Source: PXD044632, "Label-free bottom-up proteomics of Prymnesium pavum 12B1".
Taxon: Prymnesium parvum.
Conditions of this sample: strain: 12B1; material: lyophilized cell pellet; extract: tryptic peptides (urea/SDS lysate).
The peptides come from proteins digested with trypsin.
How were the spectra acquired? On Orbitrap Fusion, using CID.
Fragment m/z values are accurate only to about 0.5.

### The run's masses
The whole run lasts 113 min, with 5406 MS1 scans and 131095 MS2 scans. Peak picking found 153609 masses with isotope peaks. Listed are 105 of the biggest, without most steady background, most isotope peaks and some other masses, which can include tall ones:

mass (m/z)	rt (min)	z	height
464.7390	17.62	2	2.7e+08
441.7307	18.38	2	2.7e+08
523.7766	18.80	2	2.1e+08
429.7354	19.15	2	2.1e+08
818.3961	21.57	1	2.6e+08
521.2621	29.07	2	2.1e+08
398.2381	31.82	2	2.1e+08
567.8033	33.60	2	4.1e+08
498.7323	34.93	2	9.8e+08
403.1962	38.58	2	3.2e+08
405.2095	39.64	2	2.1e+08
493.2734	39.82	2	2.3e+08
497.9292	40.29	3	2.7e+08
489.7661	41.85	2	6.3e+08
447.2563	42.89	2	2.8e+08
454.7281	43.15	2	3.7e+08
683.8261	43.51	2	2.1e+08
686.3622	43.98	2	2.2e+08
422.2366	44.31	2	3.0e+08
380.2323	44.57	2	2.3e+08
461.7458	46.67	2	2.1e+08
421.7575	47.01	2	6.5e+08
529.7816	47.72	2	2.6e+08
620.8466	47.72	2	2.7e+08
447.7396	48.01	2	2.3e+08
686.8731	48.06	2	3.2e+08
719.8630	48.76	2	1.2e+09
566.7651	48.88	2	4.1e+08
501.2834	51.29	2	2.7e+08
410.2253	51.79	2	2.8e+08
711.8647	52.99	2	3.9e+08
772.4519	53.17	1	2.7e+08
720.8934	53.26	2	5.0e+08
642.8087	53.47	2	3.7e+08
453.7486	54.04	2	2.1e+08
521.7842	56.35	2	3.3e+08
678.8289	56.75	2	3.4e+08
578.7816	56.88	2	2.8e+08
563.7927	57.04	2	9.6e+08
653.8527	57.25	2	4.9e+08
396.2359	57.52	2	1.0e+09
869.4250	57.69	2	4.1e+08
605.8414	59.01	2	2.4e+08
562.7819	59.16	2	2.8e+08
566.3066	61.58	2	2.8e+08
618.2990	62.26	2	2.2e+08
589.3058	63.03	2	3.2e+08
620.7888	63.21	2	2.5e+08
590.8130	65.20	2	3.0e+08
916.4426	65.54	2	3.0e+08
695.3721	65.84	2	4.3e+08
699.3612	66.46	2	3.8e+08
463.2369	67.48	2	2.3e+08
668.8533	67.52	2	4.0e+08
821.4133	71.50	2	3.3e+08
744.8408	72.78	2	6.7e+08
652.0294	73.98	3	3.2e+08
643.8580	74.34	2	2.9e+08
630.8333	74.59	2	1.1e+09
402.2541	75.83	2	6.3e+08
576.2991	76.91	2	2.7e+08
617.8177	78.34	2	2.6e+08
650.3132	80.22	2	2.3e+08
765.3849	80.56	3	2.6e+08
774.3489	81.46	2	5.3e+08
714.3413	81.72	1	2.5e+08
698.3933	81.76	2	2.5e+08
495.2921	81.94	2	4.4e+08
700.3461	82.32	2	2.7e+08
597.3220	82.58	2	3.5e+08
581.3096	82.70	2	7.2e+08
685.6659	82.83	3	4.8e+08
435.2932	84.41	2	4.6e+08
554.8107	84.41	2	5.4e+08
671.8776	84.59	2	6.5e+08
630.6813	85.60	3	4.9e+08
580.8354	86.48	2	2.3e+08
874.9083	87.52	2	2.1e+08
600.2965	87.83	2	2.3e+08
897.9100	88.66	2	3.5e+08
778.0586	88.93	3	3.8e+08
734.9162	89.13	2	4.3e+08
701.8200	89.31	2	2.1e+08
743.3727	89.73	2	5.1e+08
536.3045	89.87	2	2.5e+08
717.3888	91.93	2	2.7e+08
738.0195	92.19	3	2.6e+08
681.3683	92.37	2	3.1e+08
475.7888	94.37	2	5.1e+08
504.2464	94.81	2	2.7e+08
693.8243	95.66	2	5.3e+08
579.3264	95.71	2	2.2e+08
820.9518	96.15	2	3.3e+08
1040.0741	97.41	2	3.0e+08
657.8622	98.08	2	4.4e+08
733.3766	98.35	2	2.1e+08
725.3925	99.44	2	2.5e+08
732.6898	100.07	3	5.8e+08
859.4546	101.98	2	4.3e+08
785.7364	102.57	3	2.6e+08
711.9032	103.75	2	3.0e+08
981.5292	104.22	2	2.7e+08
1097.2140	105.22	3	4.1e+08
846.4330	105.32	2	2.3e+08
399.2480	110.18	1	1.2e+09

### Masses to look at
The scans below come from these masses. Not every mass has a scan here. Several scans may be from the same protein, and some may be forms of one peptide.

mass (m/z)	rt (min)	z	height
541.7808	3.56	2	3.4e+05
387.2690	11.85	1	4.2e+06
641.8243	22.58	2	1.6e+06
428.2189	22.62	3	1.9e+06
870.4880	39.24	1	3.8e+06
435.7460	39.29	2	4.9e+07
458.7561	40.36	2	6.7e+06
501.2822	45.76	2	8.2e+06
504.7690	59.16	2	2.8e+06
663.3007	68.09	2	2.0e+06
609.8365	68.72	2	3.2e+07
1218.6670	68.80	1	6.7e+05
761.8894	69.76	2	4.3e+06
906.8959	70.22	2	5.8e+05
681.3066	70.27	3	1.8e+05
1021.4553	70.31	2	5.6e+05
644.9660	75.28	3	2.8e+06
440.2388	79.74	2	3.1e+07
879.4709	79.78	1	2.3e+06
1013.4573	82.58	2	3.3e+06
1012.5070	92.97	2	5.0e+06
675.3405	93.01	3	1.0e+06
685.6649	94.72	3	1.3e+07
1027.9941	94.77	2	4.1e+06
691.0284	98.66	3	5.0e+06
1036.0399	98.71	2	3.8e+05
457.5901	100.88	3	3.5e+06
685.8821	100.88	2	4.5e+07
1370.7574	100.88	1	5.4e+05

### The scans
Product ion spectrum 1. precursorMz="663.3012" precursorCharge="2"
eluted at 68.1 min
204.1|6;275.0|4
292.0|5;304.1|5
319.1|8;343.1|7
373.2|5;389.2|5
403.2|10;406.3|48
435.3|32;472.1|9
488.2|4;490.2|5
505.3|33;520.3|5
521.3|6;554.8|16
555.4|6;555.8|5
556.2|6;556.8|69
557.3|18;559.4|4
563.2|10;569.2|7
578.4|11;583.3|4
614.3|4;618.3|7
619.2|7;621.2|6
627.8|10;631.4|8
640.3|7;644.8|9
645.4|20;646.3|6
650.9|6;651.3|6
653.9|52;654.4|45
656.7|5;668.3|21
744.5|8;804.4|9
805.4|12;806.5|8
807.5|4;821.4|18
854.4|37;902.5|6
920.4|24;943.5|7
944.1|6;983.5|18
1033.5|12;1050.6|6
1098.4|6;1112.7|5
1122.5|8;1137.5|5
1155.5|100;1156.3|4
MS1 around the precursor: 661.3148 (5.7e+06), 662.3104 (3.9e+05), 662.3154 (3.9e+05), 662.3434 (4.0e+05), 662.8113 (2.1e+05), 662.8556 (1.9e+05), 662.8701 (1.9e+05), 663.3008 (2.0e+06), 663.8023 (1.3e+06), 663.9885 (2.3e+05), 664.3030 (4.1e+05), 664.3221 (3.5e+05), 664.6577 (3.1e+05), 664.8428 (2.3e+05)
Candidates: {"AVGDEWYVSDGK": "firm, 99%"}
Fragment assignments: y2+ = 204.1, y3+ = 319.1, y4+ = 406.3, y5+ = 505.3, y6+ = 668.3, y7+ = 854.4, y8+ = 983.5, y10+ = 1155.5, y10++ = 578.4, y11++ = 627.8, b4+ = 343.1, b5+ = 472.1, b7+ = 821.4, b8+ = 920.4, b10+ = 1122.5, y4-NH3+ = 389.2, y5-NH3+ = 488.2, y6-NH3+ = 651.3, y10-H2O+ = 1137.5, b6-H2O+ = 640.3, b8-H2O+ = 902.5, precursor-H2O++ = 653.9

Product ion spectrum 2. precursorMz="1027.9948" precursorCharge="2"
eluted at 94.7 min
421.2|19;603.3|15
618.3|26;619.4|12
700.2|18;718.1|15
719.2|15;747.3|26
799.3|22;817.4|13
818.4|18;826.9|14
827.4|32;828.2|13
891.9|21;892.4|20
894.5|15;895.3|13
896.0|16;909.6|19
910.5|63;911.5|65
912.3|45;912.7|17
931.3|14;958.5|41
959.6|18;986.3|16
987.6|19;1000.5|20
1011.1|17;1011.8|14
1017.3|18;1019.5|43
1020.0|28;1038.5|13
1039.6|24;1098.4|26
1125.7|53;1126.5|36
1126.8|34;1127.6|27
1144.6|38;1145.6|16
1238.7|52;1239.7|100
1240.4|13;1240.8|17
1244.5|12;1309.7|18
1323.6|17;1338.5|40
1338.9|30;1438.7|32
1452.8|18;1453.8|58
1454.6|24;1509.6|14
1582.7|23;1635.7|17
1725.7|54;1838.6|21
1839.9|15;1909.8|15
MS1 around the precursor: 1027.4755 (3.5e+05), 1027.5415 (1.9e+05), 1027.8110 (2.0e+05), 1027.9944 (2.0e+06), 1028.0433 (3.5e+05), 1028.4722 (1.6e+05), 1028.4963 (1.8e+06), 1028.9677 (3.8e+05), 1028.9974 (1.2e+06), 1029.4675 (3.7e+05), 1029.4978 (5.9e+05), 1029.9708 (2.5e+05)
Candidates: {"SWEAEDVLSKYEATDIAK": "firm, 99%"}
Fragment assignments: y6+ = 618.3, y7+ = 747.3, y8+ = 910.5, y9+ = 1038.5, y10+ = 1125.7, y11+ = 1238.7, y13+ = 1452.8, y15++ = 827.4, b5+ = 603.3, b7+ = 817.4, b9+ = 1017.3, b6-H2O+ = 700.2, b7-H2O+ = 799.3, b6+ or y13-H2O++ = 718.1, y6+ isotope = 619.4

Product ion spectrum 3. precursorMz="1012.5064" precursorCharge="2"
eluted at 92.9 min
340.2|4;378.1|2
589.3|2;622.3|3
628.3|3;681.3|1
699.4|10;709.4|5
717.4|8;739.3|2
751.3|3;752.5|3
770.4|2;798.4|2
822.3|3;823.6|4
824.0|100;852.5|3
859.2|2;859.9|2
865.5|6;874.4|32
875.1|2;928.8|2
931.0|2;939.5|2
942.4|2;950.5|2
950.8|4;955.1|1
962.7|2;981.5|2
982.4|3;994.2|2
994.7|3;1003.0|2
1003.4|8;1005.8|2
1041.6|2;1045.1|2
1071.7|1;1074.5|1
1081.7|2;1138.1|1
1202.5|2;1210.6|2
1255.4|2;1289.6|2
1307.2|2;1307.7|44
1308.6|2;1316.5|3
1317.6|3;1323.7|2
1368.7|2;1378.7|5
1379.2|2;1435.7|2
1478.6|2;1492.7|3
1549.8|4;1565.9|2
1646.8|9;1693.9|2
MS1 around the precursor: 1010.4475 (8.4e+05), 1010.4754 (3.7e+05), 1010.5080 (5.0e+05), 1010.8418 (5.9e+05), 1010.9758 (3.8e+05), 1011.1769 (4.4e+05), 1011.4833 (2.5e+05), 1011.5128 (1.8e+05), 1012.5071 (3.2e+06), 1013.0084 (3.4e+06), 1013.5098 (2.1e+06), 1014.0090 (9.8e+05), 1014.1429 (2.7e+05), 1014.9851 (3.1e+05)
Candidates: {"YLTPGGGAPEMQLSYQLAK": "firm, 99%"}
Fragment assignments: y5+ = 622.3, y6+ = 709.4, y7+ = 822.3, y8+ = 950.5, y9+ = 1081.7, y11+ = 1307.7, y12+ = 1378.7, y13+ = 1435.7, y14+ = 1492.7, y15+ = 1549.8, y16+ = 1646.8, y16++ = 824.0, y17++ = 874.4, b6+ = 589.3, b8+ = 717.4, b11+ = 1074.5, b12+ = 1202.5, b15+ = 1565.9, y17-H2O++ = 865.5, b7-H2O+ = 628.3, b8-H2O+ = 699.4, precursor-H2O++ = 1003.4, y11+ isotope = 1308.6

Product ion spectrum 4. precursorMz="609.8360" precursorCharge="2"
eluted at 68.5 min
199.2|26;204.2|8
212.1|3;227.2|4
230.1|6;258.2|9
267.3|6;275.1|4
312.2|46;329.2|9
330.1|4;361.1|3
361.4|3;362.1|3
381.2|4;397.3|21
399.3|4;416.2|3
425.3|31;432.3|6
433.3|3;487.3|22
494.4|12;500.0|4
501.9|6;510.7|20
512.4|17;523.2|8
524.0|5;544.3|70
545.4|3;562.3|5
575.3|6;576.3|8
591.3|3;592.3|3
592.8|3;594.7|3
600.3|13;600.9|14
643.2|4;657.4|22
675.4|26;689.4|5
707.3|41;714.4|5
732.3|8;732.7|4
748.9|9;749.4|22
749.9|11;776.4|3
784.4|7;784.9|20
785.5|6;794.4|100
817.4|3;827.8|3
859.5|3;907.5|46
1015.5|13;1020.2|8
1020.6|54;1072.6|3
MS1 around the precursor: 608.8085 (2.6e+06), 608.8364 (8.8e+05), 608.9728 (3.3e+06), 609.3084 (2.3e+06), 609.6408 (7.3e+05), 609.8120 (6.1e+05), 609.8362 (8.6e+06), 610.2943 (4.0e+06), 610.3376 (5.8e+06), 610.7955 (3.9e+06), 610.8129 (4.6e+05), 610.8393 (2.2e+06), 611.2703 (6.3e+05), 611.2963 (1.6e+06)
Candidates: {"VVLISYGPDAGK": "firm, 99%"}
Fragment assignments: y2+ = 204.2, y3+ = 275.1, y5+ = 487.3, y6+ = 544.3, y7+ = 707.3, y8+ = 794.4, y9+ = 907.5, y10+ = 1020.6, y10++ = 510.7, b2+ = 199.2, b3+ = 312.2, b4+ = 425.3, b5+ = 512.4, b6+ = 675.4, b7+ = 732.3, b10+ = 1015.5, b11+ = 1072.6, y3-NH3+ = 258.2, y7-H2O+ = 689.4, y8-H2O+ = 776.4, b5-H2O+ = 494.4, b6-H2O+ = 657.4, b7-H2O+ = 714.4, a4+ = 397.3, precursor-H2O++ = 600.9, y6+ isotope = 545.4

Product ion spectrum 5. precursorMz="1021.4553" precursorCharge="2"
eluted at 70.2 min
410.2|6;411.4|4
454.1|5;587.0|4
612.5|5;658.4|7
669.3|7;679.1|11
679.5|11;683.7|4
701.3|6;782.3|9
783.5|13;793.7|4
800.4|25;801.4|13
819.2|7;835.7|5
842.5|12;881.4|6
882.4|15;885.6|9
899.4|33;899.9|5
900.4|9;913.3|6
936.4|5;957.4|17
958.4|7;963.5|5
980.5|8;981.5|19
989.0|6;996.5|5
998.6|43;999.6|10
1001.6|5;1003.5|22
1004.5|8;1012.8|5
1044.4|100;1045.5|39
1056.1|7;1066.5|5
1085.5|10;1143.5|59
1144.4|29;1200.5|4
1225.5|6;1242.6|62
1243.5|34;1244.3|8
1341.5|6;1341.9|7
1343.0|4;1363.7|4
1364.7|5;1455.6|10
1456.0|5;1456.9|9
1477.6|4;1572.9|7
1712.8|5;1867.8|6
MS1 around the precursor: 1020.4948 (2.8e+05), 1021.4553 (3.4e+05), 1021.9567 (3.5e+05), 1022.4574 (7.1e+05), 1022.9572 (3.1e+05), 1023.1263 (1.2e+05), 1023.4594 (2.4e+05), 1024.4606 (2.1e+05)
Candidates: {"TDIEQNVVVSDYNQM(+15.99)DR": "firm, 99%"}
Fragment assignments: y5+ = 679.5, y6+ = 842.5, y7+ = 957.4, y8+ = 1044.4, y9+ = 1143.5, y10+ = 1242.6, y11+ = 1341.5, y12+ = 1455.6, y14+ = 1712.8, b6+ = 701.3, b7+ = 800.4, b8+ = 899.4, b9+ = 998.6, b10+ = 1085.5, b11+ = 1200.5, b12+ = 1363.7, b13+ = 1477.6, b16+ = 1867.8, y10-NH3+ = 1225.5, b7-H2O+ = 782.3, b8-H2O+ = 881.4, b8-NH3+ = 882.4, b9-H2O+ = 980.5, b9-NH3+ = 981.5, b7-NH3+ or y13-H2O++ = 783.5, b7+ isotope = 801.4, y7+ isotope = 958.4, b9+ isotope = 999.6, y8+ isotope = 1045.5, y9+ isotope = 1144.4, y10+ isotope = 1243.5

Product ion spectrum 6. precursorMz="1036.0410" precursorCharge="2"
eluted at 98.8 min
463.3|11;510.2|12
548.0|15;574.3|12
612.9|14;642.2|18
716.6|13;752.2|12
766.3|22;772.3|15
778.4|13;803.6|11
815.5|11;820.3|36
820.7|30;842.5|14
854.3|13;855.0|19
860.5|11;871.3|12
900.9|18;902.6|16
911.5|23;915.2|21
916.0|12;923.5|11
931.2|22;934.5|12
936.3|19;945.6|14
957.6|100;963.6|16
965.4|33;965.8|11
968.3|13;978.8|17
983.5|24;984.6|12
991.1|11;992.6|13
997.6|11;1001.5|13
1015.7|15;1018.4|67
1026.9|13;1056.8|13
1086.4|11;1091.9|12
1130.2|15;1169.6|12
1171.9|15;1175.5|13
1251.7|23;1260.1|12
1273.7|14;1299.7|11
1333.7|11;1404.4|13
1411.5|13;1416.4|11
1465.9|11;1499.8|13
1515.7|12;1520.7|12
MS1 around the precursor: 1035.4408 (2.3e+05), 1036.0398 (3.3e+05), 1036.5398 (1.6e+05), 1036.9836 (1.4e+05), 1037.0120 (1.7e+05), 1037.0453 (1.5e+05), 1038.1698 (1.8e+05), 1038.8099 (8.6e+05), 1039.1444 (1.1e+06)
Candidates: {"LGGTIDDTELVHGLVFTQR": "good, 90%"}
Fragment assignments: y7+ = 820.3, y8+ = 957.6, y9+ = 1056.8, y14++ = 815.5, b9+ = 902.6, b10+ = 1015.7, b12+ = 1251.7, b15+ = 1520.7, b10-H2O+ = 997.6

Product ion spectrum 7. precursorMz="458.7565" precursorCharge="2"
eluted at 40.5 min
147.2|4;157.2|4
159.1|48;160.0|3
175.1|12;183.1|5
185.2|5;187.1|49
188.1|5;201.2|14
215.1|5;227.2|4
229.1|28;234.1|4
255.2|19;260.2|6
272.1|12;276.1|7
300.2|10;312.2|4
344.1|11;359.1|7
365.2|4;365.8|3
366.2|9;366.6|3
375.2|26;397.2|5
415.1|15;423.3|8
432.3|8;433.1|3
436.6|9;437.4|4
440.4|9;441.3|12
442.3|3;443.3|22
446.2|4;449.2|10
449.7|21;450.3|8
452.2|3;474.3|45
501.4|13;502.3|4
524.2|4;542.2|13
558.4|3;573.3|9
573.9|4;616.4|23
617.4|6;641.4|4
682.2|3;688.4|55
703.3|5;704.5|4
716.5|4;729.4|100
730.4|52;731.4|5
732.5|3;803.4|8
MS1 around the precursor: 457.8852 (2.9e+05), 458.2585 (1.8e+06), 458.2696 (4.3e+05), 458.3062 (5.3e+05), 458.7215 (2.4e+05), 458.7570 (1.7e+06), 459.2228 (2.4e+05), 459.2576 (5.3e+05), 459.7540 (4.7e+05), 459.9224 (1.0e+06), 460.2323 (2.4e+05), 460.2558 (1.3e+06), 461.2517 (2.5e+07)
Candidates: {"IDDVVVTR": "firm, 99%"}
Fragment assignments: y1+ = 175.1, y2+ = 276.1, y3+ = 375.2, y4+ = 474.3, y5+ = 573.3, y6+ = 688.4, y7+ = 803.4, b2+ = 229.1, b3+ = 344.1, b4+ = 443.3, b5+ = 542.2, b6+ = 641.4, y1-H2O+ = 157.2, b5-H2O+ = 524.2, a2+ = 201.2, precursor-H2O++ = 449.7

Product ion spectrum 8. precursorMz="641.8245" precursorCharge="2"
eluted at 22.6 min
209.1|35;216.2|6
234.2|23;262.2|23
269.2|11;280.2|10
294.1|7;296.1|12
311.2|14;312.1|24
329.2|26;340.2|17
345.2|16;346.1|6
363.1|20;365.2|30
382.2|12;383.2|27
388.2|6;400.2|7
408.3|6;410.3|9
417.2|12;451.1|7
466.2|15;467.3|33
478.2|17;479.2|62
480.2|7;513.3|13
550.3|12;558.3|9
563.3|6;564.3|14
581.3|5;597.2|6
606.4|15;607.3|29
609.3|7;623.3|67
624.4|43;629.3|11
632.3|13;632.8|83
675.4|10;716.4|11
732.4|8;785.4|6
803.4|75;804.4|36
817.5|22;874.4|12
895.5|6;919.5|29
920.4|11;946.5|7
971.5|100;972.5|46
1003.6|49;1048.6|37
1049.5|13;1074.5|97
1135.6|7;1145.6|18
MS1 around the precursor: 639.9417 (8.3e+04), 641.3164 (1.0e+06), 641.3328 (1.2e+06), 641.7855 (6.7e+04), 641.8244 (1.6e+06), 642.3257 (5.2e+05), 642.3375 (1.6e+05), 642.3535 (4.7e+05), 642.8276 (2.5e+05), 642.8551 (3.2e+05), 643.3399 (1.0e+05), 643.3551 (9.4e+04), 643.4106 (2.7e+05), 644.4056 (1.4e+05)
Candidates: {"HAAGETSAGINVR": "firm, 99%"}
Fragment assignments: y3+ = 388.2, y5+ = 558.3, y6+ = 629.3, y7+ = 716.4, y8+ = 817.5, y9+ = 946.5, y10+ = 1003.6, y11+ = 1074.5, y12+ = 1145.6, b2+ = 209.1, b3+ = 280.2, b5+ = 466.2, b8++ = 363.1, b10+ = 895.5, b3-H2O+ = 262.2, precursor-H2O++ = 632.8

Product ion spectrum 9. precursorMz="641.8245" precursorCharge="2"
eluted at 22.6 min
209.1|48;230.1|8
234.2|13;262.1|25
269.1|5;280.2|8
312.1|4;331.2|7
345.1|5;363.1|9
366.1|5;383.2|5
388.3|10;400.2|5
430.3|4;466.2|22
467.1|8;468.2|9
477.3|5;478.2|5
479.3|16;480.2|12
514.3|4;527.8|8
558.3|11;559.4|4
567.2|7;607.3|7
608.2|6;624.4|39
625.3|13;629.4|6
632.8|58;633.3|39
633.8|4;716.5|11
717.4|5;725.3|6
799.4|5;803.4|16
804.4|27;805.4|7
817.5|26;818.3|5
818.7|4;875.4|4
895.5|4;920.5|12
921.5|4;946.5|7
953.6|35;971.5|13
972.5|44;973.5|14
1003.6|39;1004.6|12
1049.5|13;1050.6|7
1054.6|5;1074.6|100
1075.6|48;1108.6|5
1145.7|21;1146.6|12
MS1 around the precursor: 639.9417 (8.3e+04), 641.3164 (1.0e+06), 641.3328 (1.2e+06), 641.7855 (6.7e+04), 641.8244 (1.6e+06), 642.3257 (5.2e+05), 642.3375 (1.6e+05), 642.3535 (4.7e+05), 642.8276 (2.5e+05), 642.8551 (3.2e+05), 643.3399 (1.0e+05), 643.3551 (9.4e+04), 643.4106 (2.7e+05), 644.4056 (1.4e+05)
Same precursor as scan 8 and at about the same time. The peaks in common include scan 8's y5+, y6+, y7+, y8+, y9+, y10+, y11+ and y12+.
Candidates: {"HAAGETSAGINVR": "firm, 99%"}
Fragment assignments: y3+ = 388.3, y5+ = 558.3, y6+ = 629.4, y7+ = 716.5, y8+ = 817.5, y9+ = 946.5, y10+ = 1003.6, y11+ = 1074.6, y12+ = 1145.7, b2+ = 209.1, b3+ = 280.2, b5+ = 466.2, b6+ = 567.2, b8+ = 725.3, b8++ = 363.1, b10+ = 895.5, b12+ = 1108.6, y8-H2O+ = 799.4, b3-H2O+ = 262.1, precursor-H2O++ = 632.8, b5+ isotope = 467.1, y5+ isotope = 559.4, y7+ isotope = 717.4, y8+ isotope = 818.3, y10+ isotope = 1004.6, y11+ isotope = 1075.6, y12+ isotope = 1146.6

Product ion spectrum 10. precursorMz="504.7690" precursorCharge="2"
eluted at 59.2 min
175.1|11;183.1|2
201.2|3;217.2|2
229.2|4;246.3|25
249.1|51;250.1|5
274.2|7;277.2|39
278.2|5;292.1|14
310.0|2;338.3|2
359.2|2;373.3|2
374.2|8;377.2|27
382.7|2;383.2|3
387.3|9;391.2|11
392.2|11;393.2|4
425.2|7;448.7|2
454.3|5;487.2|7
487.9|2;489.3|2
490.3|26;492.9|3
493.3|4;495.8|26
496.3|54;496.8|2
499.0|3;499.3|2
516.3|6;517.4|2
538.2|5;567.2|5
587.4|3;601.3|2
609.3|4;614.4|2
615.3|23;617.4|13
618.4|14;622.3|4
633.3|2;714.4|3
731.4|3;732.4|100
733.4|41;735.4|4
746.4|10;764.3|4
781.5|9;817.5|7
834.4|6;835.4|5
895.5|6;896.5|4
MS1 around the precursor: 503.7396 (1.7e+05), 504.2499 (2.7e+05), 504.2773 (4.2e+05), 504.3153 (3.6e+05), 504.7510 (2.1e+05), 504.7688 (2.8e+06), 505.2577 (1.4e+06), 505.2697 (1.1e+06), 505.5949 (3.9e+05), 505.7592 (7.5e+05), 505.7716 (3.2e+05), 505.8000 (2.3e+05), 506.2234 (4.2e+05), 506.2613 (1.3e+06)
Candidates: {"LYDTELVR": "firm, 99%"}
Fragment assignments: y1+ = 175.1, y2+ = 274.2, y3+ = 387.3, y4+ = 516.3, y5+ = 617.4, y6+ = 732.4, y7+ = 895.5, b2+ = 277.2, b3+ = 392.2, b4+ = 493.3, b5+ = 622.3, b6+ = 735.4, b7+ = 834.4, y4-NH3+ = 499.3, y6-H2O+ = 714.4, b3-H2O+ = 374.2, a2+ = 249.1, precursor-H2O++ = 495.8, b3+ isotope = 393.2, y4+ isotope = 517.4, y6+ isotope = 733.4, y7+ isotope = 896.5

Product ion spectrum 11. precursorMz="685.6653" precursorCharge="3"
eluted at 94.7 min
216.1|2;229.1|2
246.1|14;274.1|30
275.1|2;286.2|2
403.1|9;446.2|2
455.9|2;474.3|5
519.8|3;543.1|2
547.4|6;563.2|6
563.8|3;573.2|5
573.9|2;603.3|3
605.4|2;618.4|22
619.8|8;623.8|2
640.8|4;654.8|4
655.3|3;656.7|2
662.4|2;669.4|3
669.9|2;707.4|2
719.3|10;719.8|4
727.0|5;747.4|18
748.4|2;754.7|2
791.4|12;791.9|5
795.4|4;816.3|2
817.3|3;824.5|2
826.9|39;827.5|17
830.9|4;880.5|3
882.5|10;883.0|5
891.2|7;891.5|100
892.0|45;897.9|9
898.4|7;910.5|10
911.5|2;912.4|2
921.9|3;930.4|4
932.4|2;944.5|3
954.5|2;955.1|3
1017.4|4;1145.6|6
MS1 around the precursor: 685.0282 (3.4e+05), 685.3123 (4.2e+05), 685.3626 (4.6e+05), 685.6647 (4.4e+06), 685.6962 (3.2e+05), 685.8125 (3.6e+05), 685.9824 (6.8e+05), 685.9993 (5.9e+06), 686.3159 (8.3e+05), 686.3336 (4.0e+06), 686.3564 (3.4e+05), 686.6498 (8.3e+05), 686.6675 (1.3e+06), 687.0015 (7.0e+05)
The same neutral mass as scan 2, in a different charge state and at about the same time. The peaks in common include that scan's b5+, b7+, b9+, y6+, y7+, y8+ and y15++.
Candidates: {"SWEAEDVLSKYEATDIAK": "firm, 99%"}
Fragment assignments: y5+ = 547.4, y6+ = 618.4, y7+ = 747.4, y8+ = 910.5, y9++ = 519.8, y10++ = 563.2, y11++ = 619.8, y12++ = 669.4, y13++ = 727.0, y14++ = 791.4, y15++ = 826.9, y16++ = 891.5, b2+ = 274.1, b3+ = 403.1, b4+ = 474.3, b5+ = 603.3, b7+ = 817.3, b8+ = 930.4, b9+ = 1017.4, b10+ = 1145.6, b10++ = 573.2, b11++ = 654.8, b12++ = 719.3, b17++ = 955.1, y16-H2O++ = 882.5, a2+ = 246.1, y7+ isotope = 748.4, y8+ isotope = 911.5

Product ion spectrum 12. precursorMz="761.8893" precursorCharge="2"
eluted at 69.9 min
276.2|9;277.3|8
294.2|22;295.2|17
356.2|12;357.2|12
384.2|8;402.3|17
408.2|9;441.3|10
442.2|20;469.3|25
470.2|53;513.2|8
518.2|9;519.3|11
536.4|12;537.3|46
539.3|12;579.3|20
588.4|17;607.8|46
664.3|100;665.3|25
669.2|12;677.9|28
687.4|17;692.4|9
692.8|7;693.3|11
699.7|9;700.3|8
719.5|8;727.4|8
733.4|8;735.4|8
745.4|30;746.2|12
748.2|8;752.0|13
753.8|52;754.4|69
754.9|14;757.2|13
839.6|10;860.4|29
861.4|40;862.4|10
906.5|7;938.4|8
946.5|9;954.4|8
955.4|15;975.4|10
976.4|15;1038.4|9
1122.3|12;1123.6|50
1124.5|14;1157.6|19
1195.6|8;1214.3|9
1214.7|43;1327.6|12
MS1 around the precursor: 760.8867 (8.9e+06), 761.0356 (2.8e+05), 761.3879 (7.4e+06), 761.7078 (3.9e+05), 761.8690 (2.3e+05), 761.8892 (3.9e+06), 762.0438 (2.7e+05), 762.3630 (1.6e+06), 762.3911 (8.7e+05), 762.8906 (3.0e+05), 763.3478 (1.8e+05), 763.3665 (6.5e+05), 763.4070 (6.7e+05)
Candidates: unassigned

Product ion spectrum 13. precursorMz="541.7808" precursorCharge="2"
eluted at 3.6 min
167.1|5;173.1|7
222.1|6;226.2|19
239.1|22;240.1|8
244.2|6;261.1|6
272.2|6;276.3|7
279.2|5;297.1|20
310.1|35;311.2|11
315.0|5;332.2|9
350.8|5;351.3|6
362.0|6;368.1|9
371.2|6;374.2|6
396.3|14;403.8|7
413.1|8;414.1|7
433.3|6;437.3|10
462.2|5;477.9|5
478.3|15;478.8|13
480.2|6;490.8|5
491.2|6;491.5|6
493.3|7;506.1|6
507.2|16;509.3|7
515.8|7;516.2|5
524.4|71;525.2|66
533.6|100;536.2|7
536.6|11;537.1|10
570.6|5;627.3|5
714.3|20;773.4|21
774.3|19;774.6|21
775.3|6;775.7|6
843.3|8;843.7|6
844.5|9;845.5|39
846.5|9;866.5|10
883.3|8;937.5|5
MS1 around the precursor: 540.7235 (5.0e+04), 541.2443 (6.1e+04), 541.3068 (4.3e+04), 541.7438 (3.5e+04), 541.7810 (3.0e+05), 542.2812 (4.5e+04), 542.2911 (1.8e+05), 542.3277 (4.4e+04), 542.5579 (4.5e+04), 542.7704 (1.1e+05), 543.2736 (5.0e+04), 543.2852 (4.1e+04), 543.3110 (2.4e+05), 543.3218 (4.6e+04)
Candidates: {"THANLEEIR": "speculative, 30%"}
Fragment assignments: y6+ = 773.4, y7+ = 844.5, b2+ = 239.1, b3+ = 310.1, a4+ = 396.3, a5+ = 509.3, precursor-NH3++ = 533.6

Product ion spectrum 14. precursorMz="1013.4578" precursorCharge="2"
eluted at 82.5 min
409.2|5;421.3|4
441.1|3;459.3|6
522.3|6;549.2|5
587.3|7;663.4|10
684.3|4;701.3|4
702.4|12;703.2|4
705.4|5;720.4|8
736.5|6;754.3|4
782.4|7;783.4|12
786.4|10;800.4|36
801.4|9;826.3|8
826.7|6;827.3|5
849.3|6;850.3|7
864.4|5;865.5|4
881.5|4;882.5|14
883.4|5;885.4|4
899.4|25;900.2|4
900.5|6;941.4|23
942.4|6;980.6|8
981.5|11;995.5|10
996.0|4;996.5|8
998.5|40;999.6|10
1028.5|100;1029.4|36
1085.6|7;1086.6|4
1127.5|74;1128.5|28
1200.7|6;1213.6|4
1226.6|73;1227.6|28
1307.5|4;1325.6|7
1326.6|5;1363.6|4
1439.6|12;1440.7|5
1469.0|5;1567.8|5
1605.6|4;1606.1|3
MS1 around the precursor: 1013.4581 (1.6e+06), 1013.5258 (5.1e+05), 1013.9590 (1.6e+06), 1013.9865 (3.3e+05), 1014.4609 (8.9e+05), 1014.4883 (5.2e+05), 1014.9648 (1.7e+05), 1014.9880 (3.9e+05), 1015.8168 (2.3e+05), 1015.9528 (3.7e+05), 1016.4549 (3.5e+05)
Relative to scan 5, this peptide measures about 15.99 Da lighter. Shared peaks include scan 5's b6+, b7+, b8+, b9+, b10+, b11+ and b12+. Shifted by that mass: scan 5's y6+ to 826.3, y7+ to 941.4, y8+ to 1028.5, y9+ to 1127.5, y10+ to 1226.6.
Candidates: {"TDIEQNVVVSDYNQMDR": "firm, 99%"}
Fragment assignments: y3+ = 421.3, y4+ = 549.2, y6+ = 826.3, y7+ = 941.4, y8+ = 1028.5, y9+ = 1127.5, y10+ = 1226.6, y11+ = 1325.6, y12+ = 1439.6, y12++ = 720.4, y13+ = 1567.8, b4+ = 459.3, b5+ = 587.3, b6+ = 701.3, b7+ = 800.4, b8+ = 899.4, b9+ = 998.5, b10+ = 1085.6, b11+ = 1200.7, b12+ = 1363.6, y11-H2O+ = 1307.5, b6-NH3+ = 684.3, b7-H2O+ = 782.4, b7-NH3+ = 783.4, b8-H2O+ = 881.5, b8-NH3+ = 882.5, b9-H2O+ = 980.6, b9-NH3+ = 981.5, y5+ or y11++ = 663.4, b7+ isotope = 801.4, b8-NH3+ isotope = 883.4, y7+ isotope = 942.4, b9+ isotope = 999.6, y8+ isotope = 1029.4, b10+ isotope = 1086.6, y9+ isotope = 1128.5, y10+ isotope = 1227.6, y11+ isotope = 1326.6, y12+ isotope = 1440.7

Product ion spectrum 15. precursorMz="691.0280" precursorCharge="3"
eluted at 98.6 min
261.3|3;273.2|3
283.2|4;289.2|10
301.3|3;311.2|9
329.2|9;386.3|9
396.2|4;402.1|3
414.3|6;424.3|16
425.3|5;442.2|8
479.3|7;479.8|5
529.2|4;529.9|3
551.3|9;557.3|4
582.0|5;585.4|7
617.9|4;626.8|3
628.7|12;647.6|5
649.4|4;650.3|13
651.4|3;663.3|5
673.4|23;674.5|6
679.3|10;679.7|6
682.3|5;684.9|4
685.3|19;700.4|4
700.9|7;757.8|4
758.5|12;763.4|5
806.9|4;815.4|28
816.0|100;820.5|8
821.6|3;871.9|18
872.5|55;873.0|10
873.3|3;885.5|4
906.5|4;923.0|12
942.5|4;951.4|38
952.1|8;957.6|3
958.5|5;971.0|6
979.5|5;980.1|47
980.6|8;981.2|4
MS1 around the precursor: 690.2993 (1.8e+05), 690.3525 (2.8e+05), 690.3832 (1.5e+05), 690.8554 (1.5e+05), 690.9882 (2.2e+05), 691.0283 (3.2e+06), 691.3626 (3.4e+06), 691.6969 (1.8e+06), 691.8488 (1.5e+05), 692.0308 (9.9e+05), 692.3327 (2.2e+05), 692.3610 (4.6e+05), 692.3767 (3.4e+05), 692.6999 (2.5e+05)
Same neutral mass as scan 6, at another charge and at about the same time. Shared peaks include scan 6's y7+, y8+ and y14++.
Candidates: {"LGGTIDDTELVHGLVFTQR": "firm, 99%"}
Fragment assignments: y4+ = 551.3, y6+ = 763.4, y7+ = 820.5, y8+ = 957.6, y10++ = 585.4, y12++ = 700.4, y14++ = 815.4, y15++ = 872.5, y17++ = 951.4, y18++ = 979.5, b4+ = 329.2, b5+ = 442.2, b6+ = 557.3, y3-H2O+ = 386.3, b4-H2O+ = 311.2, b5-H2O+ = 424.3, y5+ or y11++ = 650.3, precursor-H2O+++ = 685.3, b5-H2O+ isotope = 425.3, y7+ isotope = 821.6

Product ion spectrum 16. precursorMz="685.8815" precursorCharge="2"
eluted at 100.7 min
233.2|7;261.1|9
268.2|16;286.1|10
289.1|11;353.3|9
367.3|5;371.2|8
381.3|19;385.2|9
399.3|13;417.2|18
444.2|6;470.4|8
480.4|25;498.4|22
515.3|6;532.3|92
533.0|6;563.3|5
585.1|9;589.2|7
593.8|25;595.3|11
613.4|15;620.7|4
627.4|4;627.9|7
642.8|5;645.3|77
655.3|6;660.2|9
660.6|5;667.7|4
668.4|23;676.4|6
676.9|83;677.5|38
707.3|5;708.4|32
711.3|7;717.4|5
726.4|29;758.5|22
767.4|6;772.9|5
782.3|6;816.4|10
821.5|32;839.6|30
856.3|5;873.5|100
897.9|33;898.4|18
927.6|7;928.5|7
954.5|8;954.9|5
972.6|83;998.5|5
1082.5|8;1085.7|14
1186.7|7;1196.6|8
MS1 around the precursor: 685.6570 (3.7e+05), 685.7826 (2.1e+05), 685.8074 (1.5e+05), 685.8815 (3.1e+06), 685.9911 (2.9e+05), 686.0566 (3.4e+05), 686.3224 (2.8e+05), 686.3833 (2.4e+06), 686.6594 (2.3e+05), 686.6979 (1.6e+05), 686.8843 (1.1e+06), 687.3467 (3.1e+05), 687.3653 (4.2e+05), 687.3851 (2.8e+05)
Candidates: {"LATIVDIIDQNR": "firm, 99%"}
Fragment assignments: y2+ = 289.1, y3+ = 417.2, y4+ = 532.3, y5+ = 645.3, y6+ = 758.5, y7+ = 873.5, y8+ = 972.6, y9+ = 1085.7, y10+ = 1186.7, y10++ = 593.8, b3+ = 286.1, b4+ = 399.3, b5+ = 498.4, b6+ = 613.4, b7+ = 726.4, b8+ = 839.6, b11+ = 1196.6, y4-NH3+ = 515.3, y5-H2O+ = 627.4, y10-H2O++ = 585.1, b3-H2O+ = 268.2, b4-H2O+ = 381.3, b5-H2O+ = 480.4, b6-H2O+ = 595.3, b7-H2O+ = 708.4, b8-H2O+ = 821.5, a5+ = 470.4, b9+ or y8-H2O+ = 954.5, precursor-H2O++ = 676.9

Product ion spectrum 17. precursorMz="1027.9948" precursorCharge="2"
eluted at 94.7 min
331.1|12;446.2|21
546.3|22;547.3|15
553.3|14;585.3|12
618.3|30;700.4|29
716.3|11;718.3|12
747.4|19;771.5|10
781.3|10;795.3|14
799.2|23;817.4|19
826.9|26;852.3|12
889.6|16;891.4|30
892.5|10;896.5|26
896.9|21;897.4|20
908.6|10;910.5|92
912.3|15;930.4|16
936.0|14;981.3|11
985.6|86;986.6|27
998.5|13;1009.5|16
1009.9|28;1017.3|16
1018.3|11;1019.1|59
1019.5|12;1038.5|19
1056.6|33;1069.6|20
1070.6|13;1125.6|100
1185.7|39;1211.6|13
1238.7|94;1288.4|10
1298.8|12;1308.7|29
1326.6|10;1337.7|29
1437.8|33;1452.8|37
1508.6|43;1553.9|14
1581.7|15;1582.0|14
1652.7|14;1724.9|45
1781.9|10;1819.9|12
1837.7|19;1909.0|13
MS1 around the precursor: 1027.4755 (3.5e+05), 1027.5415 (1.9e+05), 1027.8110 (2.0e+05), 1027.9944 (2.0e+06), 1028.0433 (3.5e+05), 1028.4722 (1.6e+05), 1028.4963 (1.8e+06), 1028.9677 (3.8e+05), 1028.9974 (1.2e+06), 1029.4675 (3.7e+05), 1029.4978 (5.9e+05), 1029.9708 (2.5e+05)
Same precursor as scan 2 and at about the same time. Shared peaks include scan 2's b9+, y6+, y7+, y8+, y9+, y10+, y11+ and y13+.
Candidates: {"SWEAEDVLSKYEATDIAK": "firm, 99%"}
Fragment assignments: y3+ = 331.1, y5+ = 547.3, y6+ = 618.3, y7+ = 747.4, y8+ = 910.5, y9+ = 1038.5, y10+ = 1125.6, y11+ = 1238.7, y12+ = 1337.7, y13+ = 1452.8, y14+ = 1582.0, y16+ = 1781.9, y16++ = 891.4, b6+ = 718.3, b7+ = 817.4, b8+ = 930.4, b9+ = 1017.3, b11+ = 1308.7, b12+ = 1437.8, b13+ = 1508.6, b15+ = 1724.9, b17+ = 1909.0, b5-H2O+ = 585.3, b6-H2O+ = 700.4, b16-H2O+ = 1819.9, y4+ or a4+ = 446.2, precursor-H2O++ = 1019.1, b9+ isotope = 1018.3

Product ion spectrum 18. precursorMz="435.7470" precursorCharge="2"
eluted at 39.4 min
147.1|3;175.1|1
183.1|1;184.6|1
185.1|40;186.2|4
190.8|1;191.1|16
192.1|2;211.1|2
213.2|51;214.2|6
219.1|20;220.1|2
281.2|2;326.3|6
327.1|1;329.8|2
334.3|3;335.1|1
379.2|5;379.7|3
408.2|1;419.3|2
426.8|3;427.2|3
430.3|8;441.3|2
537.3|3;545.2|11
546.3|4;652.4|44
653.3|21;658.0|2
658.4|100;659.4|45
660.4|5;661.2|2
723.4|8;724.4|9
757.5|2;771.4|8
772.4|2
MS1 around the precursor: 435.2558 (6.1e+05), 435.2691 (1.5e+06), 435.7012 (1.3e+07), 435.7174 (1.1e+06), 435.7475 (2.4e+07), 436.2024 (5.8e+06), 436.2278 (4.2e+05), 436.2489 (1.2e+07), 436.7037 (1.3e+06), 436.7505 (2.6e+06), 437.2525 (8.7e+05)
Candidates: {"VLLDGPEK": "firm, 98%"}
Fragment assignments: y1+ = 147.1, y4+ = 430.3, y5+ = 545.2, y6+ = 658.4, y6++ = 329.8, y7+ = 771.4, b2+ = 213.2, b3+ = 326.3, b4+ = 441.3, b7+ = 724.4, a2+ = 185.1, precursor-H2O++ = 426.8, y5+ isotope = 546.3, y6+ isotope = 659.4, y7+ isotope = 772.4

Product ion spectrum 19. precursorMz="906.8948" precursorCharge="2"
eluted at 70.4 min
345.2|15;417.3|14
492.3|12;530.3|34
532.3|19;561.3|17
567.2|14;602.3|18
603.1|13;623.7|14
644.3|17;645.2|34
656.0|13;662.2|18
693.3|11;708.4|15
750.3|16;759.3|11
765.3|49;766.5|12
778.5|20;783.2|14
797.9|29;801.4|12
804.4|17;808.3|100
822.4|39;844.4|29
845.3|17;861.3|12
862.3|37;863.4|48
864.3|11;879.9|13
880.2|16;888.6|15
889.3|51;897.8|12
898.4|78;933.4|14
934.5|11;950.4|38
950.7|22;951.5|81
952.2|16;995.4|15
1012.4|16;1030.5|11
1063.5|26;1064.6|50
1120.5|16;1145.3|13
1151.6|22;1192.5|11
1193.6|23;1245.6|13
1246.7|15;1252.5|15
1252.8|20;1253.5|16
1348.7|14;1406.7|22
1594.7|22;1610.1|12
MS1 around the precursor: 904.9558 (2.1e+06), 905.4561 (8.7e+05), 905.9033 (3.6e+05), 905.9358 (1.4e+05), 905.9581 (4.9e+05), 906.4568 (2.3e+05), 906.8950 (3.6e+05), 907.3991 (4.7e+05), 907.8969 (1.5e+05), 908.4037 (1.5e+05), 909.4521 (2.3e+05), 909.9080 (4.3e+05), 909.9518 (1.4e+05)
Candidates: {"SSEMDAELQENTTVMK": "good, 90%"}
Fragment assignments: y6+ = 693.3, y7+ = 822.4, y8+ = 950.4, y9+ = 1063.5, y10+ = 1192.5, b7+ = 750.3, b8+ = 863.4, b10+ = 1120.5, y5-H2O+ = 561.3, y7-H2O+ = 804.4, y8-NH3+ = 933.4, y11-H2O+ = 1245.6, b4-H2O+ = 417.3, b5-H2O+ or y9++ = 532.3, precursor-H2O++ = 898.4, b8+ isotope = 864.3

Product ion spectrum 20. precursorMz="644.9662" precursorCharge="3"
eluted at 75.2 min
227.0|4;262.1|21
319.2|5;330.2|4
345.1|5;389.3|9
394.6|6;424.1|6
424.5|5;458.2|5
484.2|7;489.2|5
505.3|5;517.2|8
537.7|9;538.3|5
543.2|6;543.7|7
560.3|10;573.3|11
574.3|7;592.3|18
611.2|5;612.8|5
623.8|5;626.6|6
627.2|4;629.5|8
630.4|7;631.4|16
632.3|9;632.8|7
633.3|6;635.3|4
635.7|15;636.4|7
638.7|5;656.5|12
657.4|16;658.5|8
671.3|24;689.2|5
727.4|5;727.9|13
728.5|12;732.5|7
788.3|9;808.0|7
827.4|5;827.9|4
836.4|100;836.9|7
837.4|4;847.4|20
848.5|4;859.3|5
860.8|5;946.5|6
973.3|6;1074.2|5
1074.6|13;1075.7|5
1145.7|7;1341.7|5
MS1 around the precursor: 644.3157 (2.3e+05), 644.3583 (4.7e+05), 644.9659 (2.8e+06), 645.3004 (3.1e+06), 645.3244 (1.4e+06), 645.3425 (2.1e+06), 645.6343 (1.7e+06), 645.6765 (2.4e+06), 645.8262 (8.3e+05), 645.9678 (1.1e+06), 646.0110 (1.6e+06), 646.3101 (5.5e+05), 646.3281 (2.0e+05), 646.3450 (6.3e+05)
Candidates: {"TC(+57.02)GC(+57.02)LPVANIDTFHAEK": "firm, 99%"}
Fragment assignments: y4+ = 484.2, y5+ = 631.4, y6+ = 732.5, y7+ = 847.4, y9+ = 1074.6, y9++ = 537.7, y10+ = 1145.7, y10++ = 573.3, y12+ = 1341.7, y13++ = 727.9, y14++ = 808.0, y15++ = 836.4, b2+ = 262.1, b3+ = 319.2, b6+ = 689.2, b7+ = 788.3, b8+ = 859.3, b10++ = 543.7, y3-NH3+ = 330.2, b5+ or b11-H2O++ = 592.3, b6-H2O+ or y12++ = 671.3, y7+ isotope = 848.5, y9+ isotope = 1075.7

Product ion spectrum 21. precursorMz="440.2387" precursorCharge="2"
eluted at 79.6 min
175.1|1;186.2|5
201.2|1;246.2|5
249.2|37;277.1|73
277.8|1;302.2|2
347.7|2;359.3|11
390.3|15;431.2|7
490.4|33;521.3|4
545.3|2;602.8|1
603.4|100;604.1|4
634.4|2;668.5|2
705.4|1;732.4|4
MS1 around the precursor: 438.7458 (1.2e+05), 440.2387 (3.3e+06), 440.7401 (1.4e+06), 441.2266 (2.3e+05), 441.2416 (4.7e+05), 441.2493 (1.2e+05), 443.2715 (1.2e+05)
Candidates: {"FEIMLAR": "firm, 99%"}
Fragment assignments: y1+ = 175.1, y2+ = 246.2, y3+ = 359.3, y4+ = 490.4, y5+ = 603.4, y6+ = 732.4, b2+ = 277.1, b3+ = 390.3, b4+ = 521.3, b5+ = 634.4, b6+ = 705.4, a2+ = 249.2, precursor-H2O++ = 431.2

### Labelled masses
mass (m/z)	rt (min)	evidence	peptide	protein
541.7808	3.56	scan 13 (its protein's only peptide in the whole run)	THANLEEIR (only a guess)	Uncharacterized protein (A0AB34JLF1), if the peptide is right (rests on one peptide)
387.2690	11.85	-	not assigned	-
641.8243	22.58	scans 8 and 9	HAAGETSAGINVR	T-complex protein 1 subunit delta (A0AB34IE59)
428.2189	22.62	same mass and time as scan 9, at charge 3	HAAGETSAGINVR	T-complex protein 1 subunit delta (A0AB34IE59)
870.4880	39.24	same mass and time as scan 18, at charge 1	VLLDGPEK	Ribosomal protein L14e domain-containing protein (A0AB34J7U6)
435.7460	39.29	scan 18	VLLDGPEK	Ribosomal protein L14e domain-containing protein (A0AB34J7U6)
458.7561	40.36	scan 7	IDDVVVTR	T-complex protein 1 subunit delta (A0AB34IE59)
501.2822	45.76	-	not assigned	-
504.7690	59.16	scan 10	LYDTELVR	CCHC-type domain-containing protein (A0AB34JVH9)
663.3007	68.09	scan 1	AVGDEWYVSDGK	CCHC-type domain-containing protein (A0AB34JVH9)
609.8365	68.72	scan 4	VVLISYGPDAGK	Ribosomal protein L14e domain-containing protein (A0AB34J7U6)
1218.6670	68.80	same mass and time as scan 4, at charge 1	VVLISYGPDAGK	Ribosomal protein L14e domain-containing protein (A0AB34J7U6)
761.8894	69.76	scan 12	not assigned	-
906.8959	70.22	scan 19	SSEMDAELQENTTVMK	CCHC-type domain-containing protein (A0AB34JVH9)
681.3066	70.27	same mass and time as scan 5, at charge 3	TDIEQNVVVSDYNQM(+15.99)DR	T-complex protein 1 subunit delta (A0AB34IE59)
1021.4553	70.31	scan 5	TDIEQNVVVSDYNQM(+15.99)DR	T-complex protein 1 subunit delta (A0AB34IE59)
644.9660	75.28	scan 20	TC(+57.02)GC(+57.02)LPVANIDTFHAEK	T-complex protein 1 subunit delta (A0AB34IE59)
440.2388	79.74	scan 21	FEIMLAR	Ribosomal protein L14e domain-containing protein (A0AB34J7U6)
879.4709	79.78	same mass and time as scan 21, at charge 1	FEIMLAR	Ribosomal protein L14e domain-containing protein (A0AB34J7U6)
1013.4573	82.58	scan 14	TDIEQNVVVSDYNQMDR	T-complex protein 1 subunit delta (A0AB34IE59)
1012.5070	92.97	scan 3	YLTPGGGAPEMQLSYQLAK	T-complex protein 1 subunit delta (A0AB34IE59)
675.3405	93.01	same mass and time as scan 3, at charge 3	YLTPGGGAPEMQLSYQLAK	T-complex protein 1 subunit delta (A0AB34IE59)
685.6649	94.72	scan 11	SWEAEDVLSKYEATDIAK	Ribosomal protein L14e domain-containing protein (A0AB34J7U6)
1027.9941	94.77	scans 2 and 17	SWEAEDVLSKYEATDIAK	Ribosomal protein L14e domain-containing protein (A0AB34J7U6)
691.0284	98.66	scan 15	LGGTIDDTELVHGLVFTQR	T-complex protein 1 subunit delta (A0AB34IE59)
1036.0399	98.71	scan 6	LGGTIDDTELVHGLVFTQR	T-complex protein 1 subunit delta (A0AB34IE59)
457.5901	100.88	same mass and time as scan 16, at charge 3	LATIVDIIDQNR	Ribosomal protein L14e domain-containing protein (A0AB34J7U6)
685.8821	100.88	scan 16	LATIVDIIDQNR	Ribosomal protein L14e domain-containing protein (A0AB34J7U6)
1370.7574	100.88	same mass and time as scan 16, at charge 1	LATIVDIIDQNR	Ribosomal protein L14e domain-containing protein (A0AB34J7U6)

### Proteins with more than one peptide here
- Scans 1, 10 and 19: 3 peptides of CCHC-type domain-containing protein (AB1Y20_019747, A0AB34JVH9). These scans cover residues 112-127, 136-143 and 178-189 of its 243 residues.
- Scans 2, 4, 11, 16, 17, 18 and 21: 5 peptides of Ribosomal protein L14e domain-containing protein (AB1Y20_003749, A0AB34J7U6). These scans cover residues 22-53, 88-105 and 122-128 of its 140 residues.
- Scans 3, 5, 6, 7, 8, 9, 14, 15 and 20: 6 peptides of T-complex protein 1 subunit delta (AB1Y20_014636, A0AB34IE59). These scans cover residues 222-240, 268-284, 349-365, 429-447, 493-505 and 541-548 of its 548 residues.